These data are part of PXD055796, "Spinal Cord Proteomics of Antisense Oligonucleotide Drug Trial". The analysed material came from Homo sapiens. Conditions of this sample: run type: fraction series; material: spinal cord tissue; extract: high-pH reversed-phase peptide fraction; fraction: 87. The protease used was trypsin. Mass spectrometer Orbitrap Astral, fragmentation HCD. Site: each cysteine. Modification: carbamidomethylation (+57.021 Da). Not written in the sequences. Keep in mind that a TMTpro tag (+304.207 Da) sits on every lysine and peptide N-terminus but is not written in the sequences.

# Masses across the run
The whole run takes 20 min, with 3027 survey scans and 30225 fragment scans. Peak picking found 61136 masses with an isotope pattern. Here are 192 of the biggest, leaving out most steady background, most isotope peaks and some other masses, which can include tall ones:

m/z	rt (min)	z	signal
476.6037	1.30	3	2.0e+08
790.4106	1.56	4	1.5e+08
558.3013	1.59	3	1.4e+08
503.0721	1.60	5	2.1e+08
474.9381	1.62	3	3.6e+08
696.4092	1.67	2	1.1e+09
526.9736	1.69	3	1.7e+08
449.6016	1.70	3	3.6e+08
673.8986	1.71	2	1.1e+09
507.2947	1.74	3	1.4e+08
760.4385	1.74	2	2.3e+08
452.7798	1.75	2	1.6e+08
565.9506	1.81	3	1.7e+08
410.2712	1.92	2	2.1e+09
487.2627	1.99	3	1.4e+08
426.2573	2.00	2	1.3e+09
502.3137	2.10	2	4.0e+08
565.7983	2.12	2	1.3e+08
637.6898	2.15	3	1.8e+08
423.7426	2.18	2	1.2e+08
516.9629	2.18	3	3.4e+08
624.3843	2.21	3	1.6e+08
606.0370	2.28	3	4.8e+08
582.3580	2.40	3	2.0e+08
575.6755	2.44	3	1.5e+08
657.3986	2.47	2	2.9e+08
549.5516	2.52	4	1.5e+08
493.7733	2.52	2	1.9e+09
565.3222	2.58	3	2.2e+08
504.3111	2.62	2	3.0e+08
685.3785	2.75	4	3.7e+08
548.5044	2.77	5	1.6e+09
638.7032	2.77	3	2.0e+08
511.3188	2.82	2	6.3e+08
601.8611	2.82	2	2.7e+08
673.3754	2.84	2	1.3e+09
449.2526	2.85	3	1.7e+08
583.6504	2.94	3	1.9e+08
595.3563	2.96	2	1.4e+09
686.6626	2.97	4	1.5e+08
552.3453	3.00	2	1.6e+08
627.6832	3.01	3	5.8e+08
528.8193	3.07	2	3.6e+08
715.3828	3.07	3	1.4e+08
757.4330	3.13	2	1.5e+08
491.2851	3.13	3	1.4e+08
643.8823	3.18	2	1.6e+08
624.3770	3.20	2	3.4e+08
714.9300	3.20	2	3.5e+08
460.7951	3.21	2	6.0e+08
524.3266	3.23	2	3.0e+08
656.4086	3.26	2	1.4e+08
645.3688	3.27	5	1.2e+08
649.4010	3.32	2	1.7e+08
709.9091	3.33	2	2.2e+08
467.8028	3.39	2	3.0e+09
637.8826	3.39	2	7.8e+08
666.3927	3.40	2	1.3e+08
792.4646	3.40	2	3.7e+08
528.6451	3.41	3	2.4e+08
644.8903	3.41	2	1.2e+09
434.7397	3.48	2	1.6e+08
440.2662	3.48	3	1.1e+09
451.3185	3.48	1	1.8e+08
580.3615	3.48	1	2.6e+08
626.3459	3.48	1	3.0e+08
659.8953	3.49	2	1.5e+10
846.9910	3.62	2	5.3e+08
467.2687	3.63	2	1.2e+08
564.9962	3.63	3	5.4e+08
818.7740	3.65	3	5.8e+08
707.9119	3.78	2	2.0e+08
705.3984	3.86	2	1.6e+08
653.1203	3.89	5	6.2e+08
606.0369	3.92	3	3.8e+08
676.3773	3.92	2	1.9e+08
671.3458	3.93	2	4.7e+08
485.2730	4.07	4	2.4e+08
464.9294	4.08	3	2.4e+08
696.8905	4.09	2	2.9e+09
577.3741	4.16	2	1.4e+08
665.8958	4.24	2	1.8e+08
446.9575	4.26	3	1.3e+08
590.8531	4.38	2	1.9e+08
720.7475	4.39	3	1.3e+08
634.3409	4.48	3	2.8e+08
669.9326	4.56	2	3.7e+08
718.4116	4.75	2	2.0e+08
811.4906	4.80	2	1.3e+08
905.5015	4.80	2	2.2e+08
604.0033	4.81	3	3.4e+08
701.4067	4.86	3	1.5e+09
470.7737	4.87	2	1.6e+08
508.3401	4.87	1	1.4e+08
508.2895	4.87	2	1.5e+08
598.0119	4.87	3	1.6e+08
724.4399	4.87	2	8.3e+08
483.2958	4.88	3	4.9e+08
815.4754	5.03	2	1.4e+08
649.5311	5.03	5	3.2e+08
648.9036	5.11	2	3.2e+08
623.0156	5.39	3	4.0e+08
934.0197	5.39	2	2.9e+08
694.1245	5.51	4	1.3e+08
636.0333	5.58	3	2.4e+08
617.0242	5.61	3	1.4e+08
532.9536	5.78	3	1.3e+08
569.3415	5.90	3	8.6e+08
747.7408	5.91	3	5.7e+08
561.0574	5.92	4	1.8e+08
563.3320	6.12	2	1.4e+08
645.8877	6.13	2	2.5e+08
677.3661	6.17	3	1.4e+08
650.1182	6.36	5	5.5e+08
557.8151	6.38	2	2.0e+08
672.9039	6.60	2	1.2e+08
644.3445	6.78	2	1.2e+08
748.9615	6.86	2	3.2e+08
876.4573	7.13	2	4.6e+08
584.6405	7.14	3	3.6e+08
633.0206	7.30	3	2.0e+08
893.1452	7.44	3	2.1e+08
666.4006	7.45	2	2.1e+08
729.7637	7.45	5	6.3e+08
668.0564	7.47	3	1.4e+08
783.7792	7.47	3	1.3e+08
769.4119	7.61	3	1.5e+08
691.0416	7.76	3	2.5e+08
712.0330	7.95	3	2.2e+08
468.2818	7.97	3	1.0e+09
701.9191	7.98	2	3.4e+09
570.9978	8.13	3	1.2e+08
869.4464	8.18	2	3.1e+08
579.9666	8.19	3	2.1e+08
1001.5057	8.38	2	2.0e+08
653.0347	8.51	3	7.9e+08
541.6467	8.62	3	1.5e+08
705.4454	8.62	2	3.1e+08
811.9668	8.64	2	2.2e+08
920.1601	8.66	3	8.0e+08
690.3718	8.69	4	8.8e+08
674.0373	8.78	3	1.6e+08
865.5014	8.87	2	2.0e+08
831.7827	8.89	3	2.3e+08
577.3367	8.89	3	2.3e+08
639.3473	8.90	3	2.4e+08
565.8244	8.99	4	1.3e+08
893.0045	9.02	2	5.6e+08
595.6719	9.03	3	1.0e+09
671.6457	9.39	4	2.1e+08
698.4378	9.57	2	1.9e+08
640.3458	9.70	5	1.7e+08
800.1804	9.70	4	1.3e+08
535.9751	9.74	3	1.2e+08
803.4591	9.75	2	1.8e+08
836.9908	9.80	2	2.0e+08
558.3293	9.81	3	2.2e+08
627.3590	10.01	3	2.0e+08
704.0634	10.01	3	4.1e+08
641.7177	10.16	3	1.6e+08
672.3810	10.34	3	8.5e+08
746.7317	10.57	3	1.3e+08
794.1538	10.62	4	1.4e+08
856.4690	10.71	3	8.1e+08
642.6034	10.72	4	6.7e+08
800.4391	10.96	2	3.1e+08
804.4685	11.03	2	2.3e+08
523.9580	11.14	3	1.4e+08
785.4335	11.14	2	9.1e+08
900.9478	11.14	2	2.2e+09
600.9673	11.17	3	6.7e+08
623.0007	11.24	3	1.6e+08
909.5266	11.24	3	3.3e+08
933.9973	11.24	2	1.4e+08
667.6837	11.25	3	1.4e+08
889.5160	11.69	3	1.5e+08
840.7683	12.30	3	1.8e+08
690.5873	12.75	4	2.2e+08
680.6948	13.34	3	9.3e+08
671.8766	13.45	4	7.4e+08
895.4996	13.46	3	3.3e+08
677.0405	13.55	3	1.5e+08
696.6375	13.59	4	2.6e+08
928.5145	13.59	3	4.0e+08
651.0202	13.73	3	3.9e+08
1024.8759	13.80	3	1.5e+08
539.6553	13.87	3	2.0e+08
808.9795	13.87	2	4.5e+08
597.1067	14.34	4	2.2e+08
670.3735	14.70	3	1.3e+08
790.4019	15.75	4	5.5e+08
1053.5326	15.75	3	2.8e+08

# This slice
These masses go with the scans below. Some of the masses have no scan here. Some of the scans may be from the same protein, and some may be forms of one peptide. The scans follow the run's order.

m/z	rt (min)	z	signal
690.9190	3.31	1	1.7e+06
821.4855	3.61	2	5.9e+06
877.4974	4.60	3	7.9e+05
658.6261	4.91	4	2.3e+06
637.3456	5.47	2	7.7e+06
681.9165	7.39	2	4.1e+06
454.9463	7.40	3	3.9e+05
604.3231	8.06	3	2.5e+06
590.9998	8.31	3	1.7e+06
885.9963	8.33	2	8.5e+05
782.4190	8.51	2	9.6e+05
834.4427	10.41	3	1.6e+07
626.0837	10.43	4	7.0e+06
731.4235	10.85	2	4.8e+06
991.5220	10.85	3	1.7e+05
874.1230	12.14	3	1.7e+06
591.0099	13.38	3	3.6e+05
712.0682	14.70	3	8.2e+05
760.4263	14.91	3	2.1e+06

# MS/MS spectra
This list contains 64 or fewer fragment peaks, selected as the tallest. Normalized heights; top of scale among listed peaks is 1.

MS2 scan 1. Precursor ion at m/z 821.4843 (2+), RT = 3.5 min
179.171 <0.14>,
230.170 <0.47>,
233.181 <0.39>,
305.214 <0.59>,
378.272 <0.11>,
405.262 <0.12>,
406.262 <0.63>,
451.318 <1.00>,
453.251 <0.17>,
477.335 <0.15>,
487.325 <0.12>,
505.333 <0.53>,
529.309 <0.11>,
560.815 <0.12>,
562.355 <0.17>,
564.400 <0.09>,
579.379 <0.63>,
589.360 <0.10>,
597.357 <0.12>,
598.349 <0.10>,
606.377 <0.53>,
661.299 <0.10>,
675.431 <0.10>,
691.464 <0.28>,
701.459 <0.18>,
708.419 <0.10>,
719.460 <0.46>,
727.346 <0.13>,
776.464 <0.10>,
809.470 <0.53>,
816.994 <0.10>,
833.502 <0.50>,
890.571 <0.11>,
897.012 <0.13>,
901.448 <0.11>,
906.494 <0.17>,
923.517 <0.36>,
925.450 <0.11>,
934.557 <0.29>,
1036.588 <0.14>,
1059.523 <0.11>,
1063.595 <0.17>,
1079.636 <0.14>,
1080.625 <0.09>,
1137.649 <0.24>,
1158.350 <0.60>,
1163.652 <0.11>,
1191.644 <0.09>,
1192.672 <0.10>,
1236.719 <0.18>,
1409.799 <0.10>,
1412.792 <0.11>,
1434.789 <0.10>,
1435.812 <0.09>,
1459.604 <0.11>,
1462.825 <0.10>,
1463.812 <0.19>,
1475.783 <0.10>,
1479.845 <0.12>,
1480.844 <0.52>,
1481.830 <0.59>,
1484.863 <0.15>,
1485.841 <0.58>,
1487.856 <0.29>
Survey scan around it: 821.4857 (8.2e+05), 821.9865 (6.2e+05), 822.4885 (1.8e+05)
Peptide call: TVTINTEQK (99%)
Annotation: y1 at 451.318 | y2 at 579.379 | y3 at 708.419 | y4 at 809.470 | y5 at 923.517 | y6 at 1036.588 | y7 at 1137.649 | y8 at 1236.719 | b1 at 406.262 | b2 at 505.333 | b3 at 606.377 | b4 at 719.460 | b5 at 833.502 | b6 at 934.557 | b7 at 1063.595 | b8 at 1191.644 | y2-NH3 at 562.355 | y5-NH3 at 906.494 | y5-H2O^2 at 453.251 | y7-NH3^2 at 560.815 | b2-H2O at 487.325 | b4-H2O at 701.459 | a1 at 378.272 | a2 at 477.335 | a4 at 691.464 | a8 at 1163.652 | intact tag at 305.214

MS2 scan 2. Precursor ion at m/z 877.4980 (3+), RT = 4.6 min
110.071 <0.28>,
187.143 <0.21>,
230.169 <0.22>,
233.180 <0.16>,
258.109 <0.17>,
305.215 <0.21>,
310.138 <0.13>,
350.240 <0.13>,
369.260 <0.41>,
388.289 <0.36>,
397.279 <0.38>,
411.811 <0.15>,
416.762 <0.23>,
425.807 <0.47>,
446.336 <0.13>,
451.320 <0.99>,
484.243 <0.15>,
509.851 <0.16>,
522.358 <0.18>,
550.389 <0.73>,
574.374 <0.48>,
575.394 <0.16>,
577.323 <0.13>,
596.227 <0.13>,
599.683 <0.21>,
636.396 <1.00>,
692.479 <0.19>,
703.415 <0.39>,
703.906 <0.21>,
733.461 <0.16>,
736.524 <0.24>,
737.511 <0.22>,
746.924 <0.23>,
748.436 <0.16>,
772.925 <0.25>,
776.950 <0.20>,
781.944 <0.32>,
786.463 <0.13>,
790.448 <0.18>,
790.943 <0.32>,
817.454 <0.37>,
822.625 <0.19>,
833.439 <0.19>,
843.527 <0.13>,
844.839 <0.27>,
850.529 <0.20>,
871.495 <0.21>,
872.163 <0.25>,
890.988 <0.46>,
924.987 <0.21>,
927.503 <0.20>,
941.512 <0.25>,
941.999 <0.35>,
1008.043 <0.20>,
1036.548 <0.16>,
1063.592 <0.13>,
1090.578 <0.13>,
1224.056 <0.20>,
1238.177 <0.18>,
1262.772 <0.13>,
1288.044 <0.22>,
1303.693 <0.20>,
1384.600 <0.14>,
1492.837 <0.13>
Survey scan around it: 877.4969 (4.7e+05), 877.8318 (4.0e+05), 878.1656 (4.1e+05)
Peptide call: KLPAEN[Deamidated]GSSSAETLNAK (95%)
Annotation: y1 at 451.320 | y2 at 522.358 | y3 at 636.396 | y5 at 850.529 | b1 at 737.511 | b1^2 at 369.260 | b2^2 at 425.807 | b4^2 at 509.851 | b5^2 at 574.374 | b6 at 1262.772 | b8^2 at 703.906 | b10^2 at 790.943 | b12^2 at 890.988 | b13^2 at 941.512 | b16^2 at 1090.578 | y5-H2O^2 at 416.762 | b10-H2O^2 at 781.944 | b11-H2O^2 at 817.454 | precursor-H2O^3 at 871.495 | intact tag at 305.215

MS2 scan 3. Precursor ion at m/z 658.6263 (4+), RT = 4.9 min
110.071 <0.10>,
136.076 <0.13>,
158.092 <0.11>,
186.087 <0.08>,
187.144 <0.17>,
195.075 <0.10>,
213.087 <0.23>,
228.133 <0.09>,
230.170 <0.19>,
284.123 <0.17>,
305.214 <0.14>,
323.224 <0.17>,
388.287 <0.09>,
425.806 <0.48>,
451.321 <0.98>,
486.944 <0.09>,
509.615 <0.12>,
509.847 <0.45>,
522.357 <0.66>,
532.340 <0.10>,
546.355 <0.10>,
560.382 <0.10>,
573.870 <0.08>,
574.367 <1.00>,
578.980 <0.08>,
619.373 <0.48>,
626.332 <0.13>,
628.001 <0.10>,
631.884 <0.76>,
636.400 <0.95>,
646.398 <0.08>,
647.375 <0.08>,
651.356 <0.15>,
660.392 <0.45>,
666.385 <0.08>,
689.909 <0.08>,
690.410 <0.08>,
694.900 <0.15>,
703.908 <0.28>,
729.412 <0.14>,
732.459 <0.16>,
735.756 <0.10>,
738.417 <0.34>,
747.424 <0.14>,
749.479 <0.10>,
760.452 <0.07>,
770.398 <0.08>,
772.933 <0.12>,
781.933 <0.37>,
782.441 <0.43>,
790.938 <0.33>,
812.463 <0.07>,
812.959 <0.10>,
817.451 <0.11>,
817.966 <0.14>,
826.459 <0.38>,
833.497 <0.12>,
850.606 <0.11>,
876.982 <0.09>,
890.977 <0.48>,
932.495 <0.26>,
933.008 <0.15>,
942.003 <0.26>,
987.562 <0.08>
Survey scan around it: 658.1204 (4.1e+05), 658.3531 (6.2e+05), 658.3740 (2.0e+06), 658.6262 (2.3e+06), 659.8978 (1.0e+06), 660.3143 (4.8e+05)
Peptide call: KLPAEN[Deamidated]GSSSAETLNAK via the M+1 peak (75%)
Annotation: y1 at 451.321 | y2 at 522.357 | y3 at 636.400 | y4 at 749.479 | b2 at 850.606 | b2^2 at 425.806 | b4^2 at 509.847 | b5^2 at 574.367 | b6^2 at 631.884 | b7^2 at 660.392 | b8^2 at 703.908 | b9^2 at 747.424 | b10^2 at 790.938 | b11^2 at 826.459 | b12^2 at 890.977 | y3-NH3 at 619.373 | y4-NH3 at 732.459 | y5-NH3 at 833.497 | b8-H2O^2 at 694.900 | b9-H2O^2 at 738.417 | b10-H2O^2 at 781.933 | b11-H2O^2 at 817.451 | b13-H2O^2 at 932.495 | int. NA-CO at 158.092 | int. NA at 186.087 | int. LN at 228.133 | intact tag at 305.214 | b10-H2O^2 isotope at 782.441

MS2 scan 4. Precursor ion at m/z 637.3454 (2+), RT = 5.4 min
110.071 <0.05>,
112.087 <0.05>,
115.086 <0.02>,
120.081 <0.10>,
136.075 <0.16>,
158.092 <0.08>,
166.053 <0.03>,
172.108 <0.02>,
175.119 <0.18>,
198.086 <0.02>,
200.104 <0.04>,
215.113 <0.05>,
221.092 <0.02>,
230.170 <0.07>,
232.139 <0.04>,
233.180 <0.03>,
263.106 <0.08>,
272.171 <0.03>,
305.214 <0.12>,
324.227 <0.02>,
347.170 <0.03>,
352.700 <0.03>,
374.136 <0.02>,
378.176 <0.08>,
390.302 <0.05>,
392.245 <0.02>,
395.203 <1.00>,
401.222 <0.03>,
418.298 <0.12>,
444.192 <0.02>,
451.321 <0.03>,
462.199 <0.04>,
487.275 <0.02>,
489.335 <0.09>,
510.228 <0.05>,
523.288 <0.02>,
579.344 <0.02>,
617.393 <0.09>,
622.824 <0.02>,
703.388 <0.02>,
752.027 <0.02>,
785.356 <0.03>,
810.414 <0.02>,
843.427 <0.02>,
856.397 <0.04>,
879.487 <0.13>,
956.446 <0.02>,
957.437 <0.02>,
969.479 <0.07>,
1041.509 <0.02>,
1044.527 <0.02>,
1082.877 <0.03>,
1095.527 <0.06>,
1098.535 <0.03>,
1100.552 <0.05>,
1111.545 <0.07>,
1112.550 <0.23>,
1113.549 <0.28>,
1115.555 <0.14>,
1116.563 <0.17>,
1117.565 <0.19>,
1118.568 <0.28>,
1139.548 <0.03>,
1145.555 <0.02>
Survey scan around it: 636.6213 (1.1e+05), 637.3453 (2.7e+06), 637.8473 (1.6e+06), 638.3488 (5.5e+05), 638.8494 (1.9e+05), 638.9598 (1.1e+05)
Peptide call: LAQFDYGR (99%)
Annotation: y1 at 175.119 | y2 at 232.139 | y3 at 395.203 | y4 at 510.228 | y6 at 785.356 | y7 at 856.397 | b1 at 418.298 | b2 at 489.335 | b3 at 617.393 | b5 at 879.487 | y1-NH3 at 158.092 | y2-NH3 at 215.113 | y3-NH3 at 378.176 | a1 at 390.302 | int. AQ-CO at 172.108 | int. AQ at 200.104 | int. YG at 221.092 | int. AQF at 347.170 | int. AQFD at 462.199 | R-NH3 immonium at 112.087 | F immonium at 120.081 | Y immonium at 136.075 | intact tag at 305.214

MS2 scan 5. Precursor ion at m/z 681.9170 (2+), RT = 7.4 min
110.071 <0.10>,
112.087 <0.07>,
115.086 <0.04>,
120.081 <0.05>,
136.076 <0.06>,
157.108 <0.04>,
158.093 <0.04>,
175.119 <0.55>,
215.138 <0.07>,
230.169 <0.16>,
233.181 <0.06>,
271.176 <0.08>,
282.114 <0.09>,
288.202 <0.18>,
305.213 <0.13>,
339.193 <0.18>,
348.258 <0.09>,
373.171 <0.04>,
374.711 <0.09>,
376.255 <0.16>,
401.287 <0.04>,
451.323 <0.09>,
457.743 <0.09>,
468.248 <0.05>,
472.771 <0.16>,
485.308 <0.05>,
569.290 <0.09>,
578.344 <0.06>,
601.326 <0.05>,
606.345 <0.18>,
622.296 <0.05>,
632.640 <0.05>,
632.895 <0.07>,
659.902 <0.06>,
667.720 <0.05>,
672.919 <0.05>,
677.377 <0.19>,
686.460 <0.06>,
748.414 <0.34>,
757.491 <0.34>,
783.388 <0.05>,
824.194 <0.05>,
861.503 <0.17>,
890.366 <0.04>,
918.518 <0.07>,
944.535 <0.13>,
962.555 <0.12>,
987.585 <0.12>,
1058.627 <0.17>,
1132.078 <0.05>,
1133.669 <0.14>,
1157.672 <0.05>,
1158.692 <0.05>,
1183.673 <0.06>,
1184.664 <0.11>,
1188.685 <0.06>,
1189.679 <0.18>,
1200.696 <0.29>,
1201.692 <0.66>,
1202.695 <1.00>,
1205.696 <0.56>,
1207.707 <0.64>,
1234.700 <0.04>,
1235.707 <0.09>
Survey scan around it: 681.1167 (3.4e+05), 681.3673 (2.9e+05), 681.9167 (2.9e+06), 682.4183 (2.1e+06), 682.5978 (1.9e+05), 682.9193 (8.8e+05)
Peptide call: ATEAAITILR (99%)
Annotation: y1 at 175.119 | y2 at 288.202 | y3 at 401.287 | y6 at 686.460 | y7 at 757.491 | y9 at 987.585 | b1 at 376.255 | b3 at 606.345 | b4 at 677.377 | b5 at 748.414 | b6 at 861.503 | b7 at 962.555 | y1-H2O at 157.108 | y1-NH3 at 158.093 | y2-NH3 at 271.176 | y4-NH3 at 485.308 | b7-H2O at 944.535 | a1 at 348.258 | a3 at 578.344 | precursor-H2O^2 at 672.919 | int. TEAA at 373.171 | R-NH3 immonium at 112.087 | intact tag at 305.213

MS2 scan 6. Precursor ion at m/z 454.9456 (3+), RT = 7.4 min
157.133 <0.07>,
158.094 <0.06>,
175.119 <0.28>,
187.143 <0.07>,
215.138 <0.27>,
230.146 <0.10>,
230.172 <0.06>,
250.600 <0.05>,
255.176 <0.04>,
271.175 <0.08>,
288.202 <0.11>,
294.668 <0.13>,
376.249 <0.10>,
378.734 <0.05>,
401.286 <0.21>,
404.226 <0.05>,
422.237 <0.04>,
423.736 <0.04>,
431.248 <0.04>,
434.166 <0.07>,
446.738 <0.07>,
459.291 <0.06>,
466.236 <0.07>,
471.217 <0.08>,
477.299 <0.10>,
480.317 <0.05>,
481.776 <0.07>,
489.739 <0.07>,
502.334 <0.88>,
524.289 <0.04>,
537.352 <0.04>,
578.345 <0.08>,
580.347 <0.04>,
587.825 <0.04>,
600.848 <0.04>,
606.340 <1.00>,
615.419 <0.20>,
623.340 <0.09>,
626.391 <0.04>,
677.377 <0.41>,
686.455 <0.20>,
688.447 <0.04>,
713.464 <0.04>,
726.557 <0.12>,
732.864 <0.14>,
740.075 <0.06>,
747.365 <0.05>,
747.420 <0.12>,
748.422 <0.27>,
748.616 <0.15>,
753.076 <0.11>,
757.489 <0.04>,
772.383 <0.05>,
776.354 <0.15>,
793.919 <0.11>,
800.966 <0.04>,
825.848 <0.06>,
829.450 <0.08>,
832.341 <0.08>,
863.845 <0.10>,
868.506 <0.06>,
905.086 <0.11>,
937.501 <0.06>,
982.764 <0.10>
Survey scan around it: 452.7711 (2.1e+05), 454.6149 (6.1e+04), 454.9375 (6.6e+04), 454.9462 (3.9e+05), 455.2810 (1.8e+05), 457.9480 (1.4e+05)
The same neutral mass as scan 5, in a different charge state and at about the same time. The peaks in common include that scan's b3, b4, b5, y1, y2, y3, y6 and y7.
Peptide call: ATEAAITILR (99%)
Annotation: y1 at 175.119 | y2 at 288.202 | y3 at 401.286 | y4 at 502.334 | y5 at 615.419 | y6 at 686.455 | y7 at 757.489 | b1 at 376.249 | b2 at 477.299 | b3 at 606.340 | b4 at 677.377 | b5 at 748.422 | y1-NH3 at 158.094 | y2-NH3 at 271.175 | b2-H2O at 459.291 | a3 at 578.345 | int. IT-CO at 187.143 | int. IT at 215.138

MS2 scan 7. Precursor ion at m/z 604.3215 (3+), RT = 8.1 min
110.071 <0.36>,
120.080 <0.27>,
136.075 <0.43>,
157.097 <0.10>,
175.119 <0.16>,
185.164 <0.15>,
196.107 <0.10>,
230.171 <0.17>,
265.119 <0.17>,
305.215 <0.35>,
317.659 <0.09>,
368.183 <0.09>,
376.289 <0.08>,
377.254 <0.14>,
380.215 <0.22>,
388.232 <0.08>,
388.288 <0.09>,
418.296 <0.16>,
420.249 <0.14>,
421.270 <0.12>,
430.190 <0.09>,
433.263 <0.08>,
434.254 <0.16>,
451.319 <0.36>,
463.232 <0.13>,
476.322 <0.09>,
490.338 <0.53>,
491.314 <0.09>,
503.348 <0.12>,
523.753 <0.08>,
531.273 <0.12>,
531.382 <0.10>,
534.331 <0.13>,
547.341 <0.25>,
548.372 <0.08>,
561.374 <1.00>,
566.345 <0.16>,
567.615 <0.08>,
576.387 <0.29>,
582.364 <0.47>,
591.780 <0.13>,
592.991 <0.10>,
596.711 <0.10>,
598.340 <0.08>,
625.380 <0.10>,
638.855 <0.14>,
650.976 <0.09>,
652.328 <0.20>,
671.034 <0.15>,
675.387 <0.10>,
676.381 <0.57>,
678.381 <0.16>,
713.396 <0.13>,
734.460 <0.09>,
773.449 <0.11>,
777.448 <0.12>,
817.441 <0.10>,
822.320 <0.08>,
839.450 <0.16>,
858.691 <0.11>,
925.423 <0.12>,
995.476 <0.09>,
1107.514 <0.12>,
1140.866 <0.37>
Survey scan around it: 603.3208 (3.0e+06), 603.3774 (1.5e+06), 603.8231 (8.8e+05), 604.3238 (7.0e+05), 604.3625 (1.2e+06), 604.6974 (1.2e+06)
Peptide call: LEEYTGTMMK (99%)
Annotation: y1 at 451.319 | y2 at 582.364 | y3 at 713.396 | b1 at 418.296 | b2 at 547.341 | b3 at 676.381 | b4 at 839.450 | Y immonium at 136.075 | intact tag at 305.215

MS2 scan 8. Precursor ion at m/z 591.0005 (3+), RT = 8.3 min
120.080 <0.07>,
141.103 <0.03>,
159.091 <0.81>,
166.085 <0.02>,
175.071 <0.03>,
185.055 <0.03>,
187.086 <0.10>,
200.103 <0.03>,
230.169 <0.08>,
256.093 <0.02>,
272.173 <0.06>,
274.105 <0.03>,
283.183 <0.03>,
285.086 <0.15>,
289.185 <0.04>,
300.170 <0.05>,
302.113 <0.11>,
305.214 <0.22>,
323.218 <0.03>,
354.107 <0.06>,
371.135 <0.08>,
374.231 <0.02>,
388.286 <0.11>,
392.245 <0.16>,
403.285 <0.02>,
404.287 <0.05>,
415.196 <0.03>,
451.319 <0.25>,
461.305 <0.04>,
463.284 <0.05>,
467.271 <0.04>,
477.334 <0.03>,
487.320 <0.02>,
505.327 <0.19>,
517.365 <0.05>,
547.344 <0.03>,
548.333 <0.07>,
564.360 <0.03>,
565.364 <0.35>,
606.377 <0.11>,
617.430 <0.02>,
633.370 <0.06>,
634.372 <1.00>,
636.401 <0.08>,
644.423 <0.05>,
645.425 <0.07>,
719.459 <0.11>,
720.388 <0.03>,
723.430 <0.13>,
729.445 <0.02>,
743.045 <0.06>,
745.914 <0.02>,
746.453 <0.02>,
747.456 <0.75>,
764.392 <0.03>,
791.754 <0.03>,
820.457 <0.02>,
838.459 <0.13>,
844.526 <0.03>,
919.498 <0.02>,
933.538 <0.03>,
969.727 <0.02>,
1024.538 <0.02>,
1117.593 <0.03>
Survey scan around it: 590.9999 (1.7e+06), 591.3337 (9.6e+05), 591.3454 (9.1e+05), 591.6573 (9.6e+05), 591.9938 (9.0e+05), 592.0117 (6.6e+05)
Peptide call: SIEIWDSANK (99%)
Annotation: y1 at 451.319 | y2 at 565.364 | y2^2 at 283.183 | y3 at 636.401 | y4 at 723.430 | y5 at 838.459 | y6 at 1024.538 | b1 at 392.245 | b2 at 505.327 | b3 at 634.372 | b4 at 747.456 | b5 at 933.538 | y2-NH3 at 548.333 | y5-H2O at 820.457 | b2-H2O at 487.320 | b4-H2O at 729.445 | b7-H2O at 1117.593 | a2 at 477.334 | a3 at 606.377 | a4 at 719.459 | int. DSA-H2O at 256.093 | int. IW-CO at 272.173 | int. DSA at 274.105 | int. IW at 300.170 | int. WD at 302.113 | int. IWD at 415.196 | W immonium at 159.091 | intact tag at 305.214

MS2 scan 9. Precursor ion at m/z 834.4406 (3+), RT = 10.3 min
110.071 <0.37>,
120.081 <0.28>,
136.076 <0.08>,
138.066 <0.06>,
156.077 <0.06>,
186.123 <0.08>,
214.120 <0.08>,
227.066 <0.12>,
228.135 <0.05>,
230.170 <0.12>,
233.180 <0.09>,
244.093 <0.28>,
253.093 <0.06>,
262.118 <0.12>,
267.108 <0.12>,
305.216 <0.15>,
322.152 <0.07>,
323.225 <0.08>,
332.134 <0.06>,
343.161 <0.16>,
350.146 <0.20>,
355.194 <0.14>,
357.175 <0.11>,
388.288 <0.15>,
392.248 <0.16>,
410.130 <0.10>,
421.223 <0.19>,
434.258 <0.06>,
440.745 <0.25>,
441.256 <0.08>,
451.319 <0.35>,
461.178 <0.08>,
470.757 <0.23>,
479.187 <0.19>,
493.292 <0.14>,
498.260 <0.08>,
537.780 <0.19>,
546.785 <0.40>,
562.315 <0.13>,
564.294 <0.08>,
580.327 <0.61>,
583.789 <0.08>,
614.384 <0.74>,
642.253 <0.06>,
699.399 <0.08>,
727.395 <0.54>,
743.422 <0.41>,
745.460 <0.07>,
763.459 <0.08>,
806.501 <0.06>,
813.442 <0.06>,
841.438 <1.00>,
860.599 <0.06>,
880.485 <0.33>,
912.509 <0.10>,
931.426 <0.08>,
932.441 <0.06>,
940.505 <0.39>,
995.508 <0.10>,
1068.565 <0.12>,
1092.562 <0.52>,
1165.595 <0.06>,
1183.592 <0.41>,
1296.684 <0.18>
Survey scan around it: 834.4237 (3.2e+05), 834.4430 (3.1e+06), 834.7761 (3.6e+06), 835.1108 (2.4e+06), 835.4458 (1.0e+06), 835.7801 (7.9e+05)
Peptide call: STSFNVQDLLPDHEYK (99%)
Annotation: y1 at 451.319 | y2 at 614.384 | y3 at 743.422 | y4 at 880.485 | y4^2 at 440.745 | y5 at 995.508 | y5^2 at 498.260 | y6 at 1092.562 | y6^2 at 546.785 | b1 at 392.248 | b2 at 493.292 | b3 at 580.327 | b4 at 727.395 | b5 at 841.438 | b6 at 940.505 | b7 at 1068.565 | b8 at 1183.592 | b9 at 1296.684 | y6-H2O^2 at 537.780 | b3-H2O at 562.315 | a4 at 699.399 | a5 at 813.442 | a6 at 912.509 | int. NV-CO at 186.123 | int. NV at 214.120 | int. VQ at 228.135 | int. QD at 244.093 | int. DH at 253.093 | int. FN at 262.118 | int. HE at 267.108 | int. VQD at 343.161 | int. PDH at 350.146 | int. QDL at 357.175 | int. PDHE at 479.187 | int. PDHEY at 642.253 | H immonium at 110.071 | F immonium at 120.081 | Y immonium at 136.076 | intact tag at 305.216

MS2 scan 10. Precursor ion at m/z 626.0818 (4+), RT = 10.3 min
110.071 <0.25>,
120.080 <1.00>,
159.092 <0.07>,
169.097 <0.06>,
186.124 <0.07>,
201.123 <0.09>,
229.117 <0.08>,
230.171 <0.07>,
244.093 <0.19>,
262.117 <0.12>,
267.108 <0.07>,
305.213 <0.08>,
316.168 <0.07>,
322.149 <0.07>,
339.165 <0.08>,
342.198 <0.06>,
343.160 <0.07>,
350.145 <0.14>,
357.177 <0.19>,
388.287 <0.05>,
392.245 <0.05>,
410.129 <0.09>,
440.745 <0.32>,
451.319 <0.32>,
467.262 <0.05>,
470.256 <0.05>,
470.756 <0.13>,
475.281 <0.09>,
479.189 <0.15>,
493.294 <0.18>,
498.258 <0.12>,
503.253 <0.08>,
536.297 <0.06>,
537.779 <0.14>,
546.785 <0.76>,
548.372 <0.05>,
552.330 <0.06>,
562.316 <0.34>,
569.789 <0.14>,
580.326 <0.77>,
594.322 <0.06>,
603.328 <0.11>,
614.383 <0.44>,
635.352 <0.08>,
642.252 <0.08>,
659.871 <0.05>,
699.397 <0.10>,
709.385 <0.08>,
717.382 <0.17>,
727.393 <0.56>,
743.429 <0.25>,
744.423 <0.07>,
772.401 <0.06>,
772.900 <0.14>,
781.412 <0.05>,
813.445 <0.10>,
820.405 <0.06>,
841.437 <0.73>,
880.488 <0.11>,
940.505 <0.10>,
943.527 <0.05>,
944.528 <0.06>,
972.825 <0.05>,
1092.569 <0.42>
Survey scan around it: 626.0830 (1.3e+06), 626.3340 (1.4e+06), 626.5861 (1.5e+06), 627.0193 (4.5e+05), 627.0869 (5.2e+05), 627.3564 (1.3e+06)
Same neutral mass as scan 9, at another charge and at about the same time. The peaks in common include that scan's y1, y2, y3, y4, y4^2, y5^2, y6 and y6^2.
Peptide call: STSFNVQDLLPDHEYK (99%)
Annotation: y1 at 451.319 | y2 at 614.383 | y3 at 743.429 | y4 at 880.488 | y4^2 at 440.745 | y5^2 at 498.258 | y6 at 1092.569 | y6^2 at 546.785 | y7^2 at 603.328 | y8^2 at 659.871 | y9^2 at 717.382 | y10^2 at 781.412 | b1 at 392.245 | b2 at 493.294 | b3 at 580.326 | b4 at 727.393 | b5 at 841.437 | b6 at 940.505 | y6-H2O^2 at 537.779 | y7-H2O^2 at 594.322 | y10-H2O^2 at 772.401 | y10-NH3^2 at 772.900 | b2-H2O at 475.281 | b3-H2O at 562.316 | b4-H2O at 709.385 | a3 at 552.330 | a4 at 699.397 | a5 at 813.445 | int. DL-CO at 201.123 | int. DL at 229.117 | int. QD at 244.093 | int. FN at 262.117 | int. HE at 267.108 | int. VQD at 343.160 | int. PDH at 350.145 | int. QDL at 357.177 | int. PDHE at 479.189 | int. PDHEY at 642.252 | H immonium at 110.071 | F immonium at 120.080 | intact tag at 305.213

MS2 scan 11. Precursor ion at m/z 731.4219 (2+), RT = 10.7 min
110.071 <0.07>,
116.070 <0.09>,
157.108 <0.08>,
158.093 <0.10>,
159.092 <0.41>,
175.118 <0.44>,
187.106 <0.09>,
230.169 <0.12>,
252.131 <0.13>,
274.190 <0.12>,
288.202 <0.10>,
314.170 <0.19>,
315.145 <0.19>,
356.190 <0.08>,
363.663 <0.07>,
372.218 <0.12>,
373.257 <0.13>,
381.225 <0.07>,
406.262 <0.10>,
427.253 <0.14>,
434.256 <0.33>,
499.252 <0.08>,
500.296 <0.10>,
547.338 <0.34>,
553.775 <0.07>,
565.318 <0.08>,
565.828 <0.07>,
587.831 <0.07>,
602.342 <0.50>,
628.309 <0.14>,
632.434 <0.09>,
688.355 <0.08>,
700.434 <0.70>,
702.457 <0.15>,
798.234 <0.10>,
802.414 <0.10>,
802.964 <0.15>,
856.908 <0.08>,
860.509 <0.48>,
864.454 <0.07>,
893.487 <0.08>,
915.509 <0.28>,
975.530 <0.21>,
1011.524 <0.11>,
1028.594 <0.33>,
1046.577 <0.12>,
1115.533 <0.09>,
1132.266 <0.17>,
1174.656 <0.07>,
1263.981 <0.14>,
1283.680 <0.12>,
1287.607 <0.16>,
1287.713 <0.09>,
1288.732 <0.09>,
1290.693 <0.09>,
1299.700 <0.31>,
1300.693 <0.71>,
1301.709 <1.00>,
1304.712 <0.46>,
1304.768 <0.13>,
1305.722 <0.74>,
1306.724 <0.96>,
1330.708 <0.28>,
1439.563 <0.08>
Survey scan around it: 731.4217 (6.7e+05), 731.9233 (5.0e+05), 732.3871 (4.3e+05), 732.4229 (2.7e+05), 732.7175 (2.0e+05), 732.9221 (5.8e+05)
Peptide call: ELLAEWQLR (99%)
Annotation: y1 at 175.118 | y2 at 288.202 | y4 at 602.342 | y6 at 802.414 | y7 at 915.509 | y8 at 1028.594 | b1 at 434.256 | b2 at 547.338 | b5 at 860.509 | b6 at 1046.577 | b7 at 1174.656 | b8 at 1287.713 | y1-H2O at 157.108 | y1-NH3 at 158.093 | a1 at 406.262 | a3 at 632.434 | int. LAE at 314.170 | int. LLAE at 427.253 | W immonium at 159.092

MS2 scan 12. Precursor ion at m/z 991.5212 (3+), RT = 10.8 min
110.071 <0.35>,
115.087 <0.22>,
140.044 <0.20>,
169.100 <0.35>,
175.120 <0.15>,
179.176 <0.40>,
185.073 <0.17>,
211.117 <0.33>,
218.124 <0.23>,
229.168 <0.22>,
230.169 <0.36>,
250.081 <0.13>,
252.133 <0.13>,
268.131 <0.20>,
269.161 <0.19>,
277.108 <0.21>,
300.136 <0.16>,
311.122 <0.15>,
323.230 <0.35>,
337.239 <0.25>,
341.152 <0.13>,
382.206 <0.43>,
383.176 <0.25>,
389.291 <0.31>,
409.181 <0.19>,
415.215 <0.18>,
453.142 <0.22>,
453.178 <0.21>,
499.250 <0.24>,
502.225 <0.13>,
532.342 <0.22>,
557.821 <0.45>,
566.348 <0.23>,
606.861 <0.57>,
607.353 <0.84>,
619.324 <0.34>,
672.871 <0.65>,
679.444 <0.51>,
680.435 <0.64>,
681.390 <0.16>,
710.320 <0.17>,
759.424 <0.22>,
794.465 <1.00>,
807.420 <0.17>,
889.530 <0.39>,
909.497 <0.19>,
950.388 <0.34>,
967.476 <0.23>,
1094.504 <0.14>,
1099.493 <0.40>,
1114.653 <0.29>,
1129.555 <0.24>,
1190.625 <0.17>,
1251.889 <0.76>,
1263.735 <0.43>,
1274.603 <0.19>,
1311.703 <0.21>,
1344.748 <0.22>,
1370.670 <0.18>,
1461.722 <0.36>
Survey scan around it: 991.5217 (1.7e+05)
Peptide call: FKDDVMPATYCEIDLDK (90%)
Annotation: y2 at 566.348 | y3 at 679.444 | y4 at 794.465 | b4 at 1114.653 | b4^2 at 557.821 | b5^2 at 607.353 | b6 at 1344.748 | b6^2 at 672.871 | y5-H2O at 889.530 | int. MPA at 300.136 | int. YCE at 453.142

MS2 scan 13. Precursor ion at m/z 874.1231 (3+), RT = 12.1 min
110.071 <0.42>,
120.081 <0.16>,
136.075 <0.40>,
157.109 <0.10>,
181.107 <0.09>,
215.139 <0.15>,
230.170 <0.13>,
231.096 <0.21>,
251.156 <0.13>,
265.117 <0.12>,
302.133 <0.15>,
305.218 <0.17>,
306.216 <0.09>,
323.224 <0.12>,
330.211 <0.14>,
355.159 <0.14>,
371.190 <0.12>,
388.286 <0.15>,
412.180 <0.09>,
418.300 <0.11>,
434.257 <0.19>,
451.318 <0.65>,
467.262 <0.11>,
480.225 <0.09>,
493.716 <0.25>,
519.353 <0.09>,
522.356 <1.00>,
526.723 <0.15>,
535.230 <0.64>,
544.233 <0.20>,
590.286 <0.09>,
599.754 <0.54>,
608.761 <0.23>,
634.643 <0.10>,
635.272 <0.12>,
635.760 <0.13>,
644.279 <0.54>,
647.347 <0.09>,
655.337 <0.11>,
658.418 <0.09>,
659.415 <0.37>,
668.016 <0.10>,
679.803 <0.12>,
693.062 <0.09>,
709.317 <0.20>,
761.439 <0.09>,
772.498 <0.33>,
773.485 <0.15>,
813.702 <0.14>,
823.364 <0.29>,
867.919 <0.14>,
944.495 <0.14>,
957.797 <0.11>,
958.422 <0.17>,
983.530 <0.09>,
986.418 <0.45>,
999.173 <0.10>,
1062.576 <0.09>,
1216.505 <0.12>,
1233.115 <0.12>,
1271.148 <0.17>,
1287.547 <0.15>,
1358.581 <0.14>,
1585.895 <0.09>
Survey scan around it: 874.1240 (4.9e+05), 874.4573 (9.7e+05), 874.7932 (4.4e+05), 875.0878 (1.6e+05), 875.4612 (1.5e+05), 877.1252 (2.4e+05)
Peptide call: ECDNYTEAAYTLLLHAK (99%)
Annotation: y1 at 451.318 | y2 at 522.356 | y3 at 659.415 | y3^2 at 330.211 | y4 at 772.498 | b1 at 434.257 | b3 at 709.317 | b5 at 986.418 | b7 at 1216.505 | b8 at 1287.547 | b9 at 1358.581 | a5 at 958.422 | int. TEA at 302.133 | H immonium at 110.071 | Y immonium at 136.075

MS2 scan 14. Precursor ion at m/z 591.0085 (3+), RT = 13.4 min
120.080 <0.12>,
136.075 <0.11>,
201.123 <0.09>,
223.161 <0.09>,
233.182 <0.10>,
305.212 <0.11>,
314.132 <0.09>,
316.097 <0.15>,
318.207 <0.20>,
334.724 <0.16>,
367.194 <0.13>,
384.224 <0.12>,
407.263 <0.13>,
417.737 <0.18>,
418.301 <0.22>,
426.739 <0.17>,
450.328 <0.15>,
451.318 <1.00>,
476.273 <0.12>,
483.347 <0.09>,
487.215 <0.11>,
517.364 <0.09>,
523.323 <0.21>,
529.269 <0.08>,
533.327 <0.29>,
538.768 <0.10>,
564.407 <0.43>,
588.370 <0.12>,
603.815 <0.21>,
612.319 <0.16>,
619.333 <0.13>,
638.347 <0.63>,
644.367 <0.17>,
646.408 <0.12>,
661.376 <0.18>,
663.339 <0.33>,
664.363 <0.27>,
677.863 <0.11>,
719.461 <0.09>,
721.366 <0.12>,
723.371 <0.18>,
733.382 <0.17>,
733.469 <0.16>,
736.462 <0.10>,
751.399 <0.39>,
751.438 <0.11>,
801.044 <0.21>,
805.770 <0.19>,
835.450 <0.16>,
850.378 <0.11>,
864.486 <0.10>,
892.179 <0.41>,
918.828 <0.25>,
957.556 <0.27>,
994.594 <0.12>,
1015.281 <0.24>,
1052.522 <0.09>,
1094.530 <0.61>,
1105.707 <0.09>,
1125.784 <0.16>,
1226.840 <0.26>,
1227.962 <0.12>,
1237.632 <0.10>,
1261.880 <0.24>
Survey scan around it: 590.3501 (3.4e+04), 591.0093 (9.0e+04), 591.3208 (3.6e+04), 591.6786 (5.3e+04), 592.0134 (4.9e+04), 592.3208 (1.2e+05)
Peptide call: IDMSLDDIIK (99%)
Annotation: y1 at 451.318 | y2 at 564.407 | b1 at 418.301 | b2 at 533.327 | b3 at 664.363 | b4 at 751.399 | b5 at 864.486 | b7 at 1094.530 | b4-H2O at 733.382

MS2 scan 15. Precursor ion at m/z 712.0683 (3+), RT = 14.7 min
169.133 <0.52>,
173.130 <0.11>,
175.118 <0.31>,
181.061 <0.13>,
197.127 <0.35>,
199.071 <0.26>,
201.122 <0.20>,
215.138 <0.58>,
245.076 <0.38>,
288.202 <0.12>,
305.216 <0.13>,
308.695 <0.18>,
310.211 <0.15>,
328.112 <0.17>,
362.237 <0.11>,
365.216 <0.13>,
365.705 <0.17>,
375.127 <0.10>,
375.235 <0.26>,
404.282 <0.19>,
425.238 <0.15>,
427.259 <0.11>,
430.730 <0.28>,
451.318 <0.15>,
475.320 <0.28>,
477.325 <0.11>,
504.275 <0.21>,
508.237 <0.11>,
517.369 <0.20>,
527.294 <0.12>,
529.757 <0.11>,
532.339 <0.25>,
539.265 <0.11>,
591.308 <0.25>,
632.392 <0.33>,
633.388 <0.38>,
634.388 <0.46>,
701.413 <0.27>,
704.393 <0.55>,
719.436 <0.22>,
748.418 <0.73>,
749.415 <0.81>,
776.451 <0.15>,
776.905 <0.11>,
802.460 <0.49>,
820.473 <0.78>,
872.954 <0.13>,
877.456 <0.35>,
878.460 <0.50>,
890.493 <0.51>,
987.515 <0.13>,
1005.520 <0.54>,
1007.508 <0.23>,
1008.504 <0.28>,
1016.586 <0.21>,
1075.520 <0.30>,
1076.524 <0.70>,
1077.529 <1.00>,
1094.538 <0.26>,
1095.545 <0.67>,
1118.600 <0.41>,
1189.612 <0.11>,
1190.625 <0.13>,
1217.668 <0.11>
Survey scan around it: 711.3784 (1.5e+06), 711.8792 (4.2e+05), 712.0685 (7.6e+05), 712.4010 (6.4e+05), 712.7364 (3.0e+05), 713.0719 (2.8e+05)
Peptide call: VLDSTPVLDSVLSESLR (99%)
Annotation: y1 at 175.118 | y2 at 288.202 | y3 at 375.235 | y4 at 504.275 | y5 at 591.308 | y6 at 704.393 | y8 at 890.493 | y9 at 1005.520 | y10 at 1118.600 | y11 at 1217.668 | b1 at 404.282 | b2 at 517.369 | b3 at 632.392 | b5 at 820.473 | b7 at 1016.586 | y9-H2O at 987.515 | b4-H2O at 701.413 | b5-H2O at 802.460 | int. PVL at 310.211 | int. PVLD at 425.238 | intact tag at 305.216

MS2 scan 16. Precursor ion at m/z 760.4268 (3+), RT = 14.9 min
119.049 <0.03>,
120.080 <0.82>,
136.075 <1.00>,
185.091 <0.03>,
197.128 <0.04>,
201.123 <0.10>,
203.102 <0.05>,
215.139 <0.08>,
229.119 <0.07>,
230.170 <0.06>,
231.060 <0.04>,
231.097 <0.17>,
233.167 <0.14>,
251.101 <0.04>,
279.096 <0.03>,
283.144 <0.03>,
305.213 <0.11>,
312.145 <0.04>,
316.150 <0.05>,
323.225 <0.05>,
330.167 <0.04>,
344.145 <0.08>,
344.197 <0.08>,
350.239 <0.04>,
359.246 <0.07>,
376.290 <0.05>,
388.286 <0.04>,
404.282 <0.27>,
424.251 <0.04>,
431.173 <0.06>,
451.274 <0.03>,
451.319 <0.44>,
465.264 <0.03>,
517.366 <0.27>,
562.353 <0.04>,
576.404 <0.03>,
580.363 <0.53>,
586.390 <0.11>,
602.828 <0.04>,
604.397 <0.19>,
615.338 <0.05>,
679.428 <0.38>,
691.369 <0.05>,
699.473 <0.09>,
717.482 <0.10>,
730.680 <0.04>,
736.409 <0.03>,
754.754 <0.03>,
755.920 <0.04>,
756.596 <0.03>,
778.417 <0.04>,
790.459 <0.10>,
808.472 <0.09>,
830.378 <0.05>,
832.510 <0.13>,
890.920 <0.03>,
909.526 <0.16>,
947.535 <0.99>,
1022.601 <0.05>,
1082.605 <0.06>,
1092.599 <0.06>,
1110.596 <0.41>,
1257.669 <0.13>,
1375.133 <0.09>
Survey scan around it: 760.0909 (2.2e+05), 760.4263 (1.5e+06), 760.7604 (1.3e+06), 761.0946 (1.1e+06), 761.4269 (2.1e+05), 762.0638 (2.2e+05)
Peptide call: VLSLDDYFITEVEK (99%)
Annotation: y1 at 451.319 | y2 at 580.363 | y3 at 679.428 | y4 at 808.472 | y5 at 909.526 | y6 at 1022.601 | b1 at 404.282 | b2 at 517.366 | b3 at 604.397 | b4 at 717.482 | b5 at 832.510 | b6 at 947.535 | b7 at 1110.596 | b8 at 1257.669 | y2-H2O at 562.353 | y4-H2O at 790.459 | b3-H2O at 586.390 | b4-H2O at 699.473 | b7-H2O at 1092.599 | a1 at 376.290 | a3 at 576.404 | a7 at 1082.605 | precursor-NH3^3 at 754.754 | int. IT-H2O at 197.128 | int. LS at 201.123 | int. TE-CO at 203.102 | int. IT at 215.139 | int. LD at 229.119 | int. DD at 231.060 | int. TE at 231.097 | int. DY-CO at 251.101 | int. DY at 279.096 | int. SLD at 316.150 | int. TEV at 330.167 | int. LDD at 344.145 | int. SLDD at 431.173 | F immonium at 120.080 | Y immonium at 136.075 | intact tag at 305.213

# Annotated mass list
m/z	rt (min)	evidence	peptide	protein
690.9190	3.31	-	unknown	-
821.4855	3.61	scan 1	TVTINTEQK	MYLK
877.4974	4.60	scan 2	KLPAEN[Deamidated]GSSSAETLNAK	MYLK
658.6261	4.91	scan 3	KLPAEN[Deamidated]GSSSAETLNAK via the M+1 peak (uncertain)	MYLK, if the peptide is right
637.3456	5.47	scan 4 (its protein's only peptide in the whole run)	LAQFDYGR	ATAD3A (or a close relative) (rests on one peptide)
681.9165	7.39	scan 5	ATEAAITILR	TCP1
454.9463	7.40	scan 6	ATEAAITILR	TCP1
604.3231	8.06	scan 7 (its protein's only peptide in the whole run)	LEEYTGTMMK	SCGN (rests on one peptide)
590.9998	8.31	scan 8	SIEIWDSANK	MYLK
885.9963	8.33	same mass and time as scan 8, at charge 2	SIEIWDSANK	MYLK
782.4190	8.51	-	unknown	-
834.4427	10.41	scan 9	STSFNVQDLLPDHEYK	MYLK
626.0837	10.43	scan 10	STSFNVQDLLPDHEYK	MYLK
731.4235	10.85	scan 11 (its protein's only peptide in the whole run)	ELLAEWQLR	TMC6 (rests on one peptide)
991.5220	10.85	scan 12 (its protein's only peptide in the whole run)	FKDDVMPATYCEIDLDK	TM9SF3 (rests on one peptide)
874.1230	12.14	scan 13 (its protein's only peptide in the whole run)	ECDNYTEAAYTLLLHAK	DOCK1 (rests on one peptide)
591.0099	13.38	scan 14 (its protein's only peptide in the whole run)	IDMSLDDIIK	FYTTD1 (rests on one peptide)
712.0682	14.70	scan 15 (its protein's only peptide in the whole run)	VLDSTPVLDSVLSESLR	PTGIS (rests on one peptide)
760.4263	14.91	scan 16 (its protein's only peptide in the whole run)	VLSLDDYFITEVEK	YLPM1 (rests on one peptide)

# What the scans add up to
- Scans 1, 2, 8, 9 and 10: 4 peptides of Myosin light chain kinase, smooth muscle (MYLK, Q15746). These scans cover residues 990-1006, 1367-1376, 1386-1401 and 1451-1459 of its 1914 residues. Scan 3 may belong here too.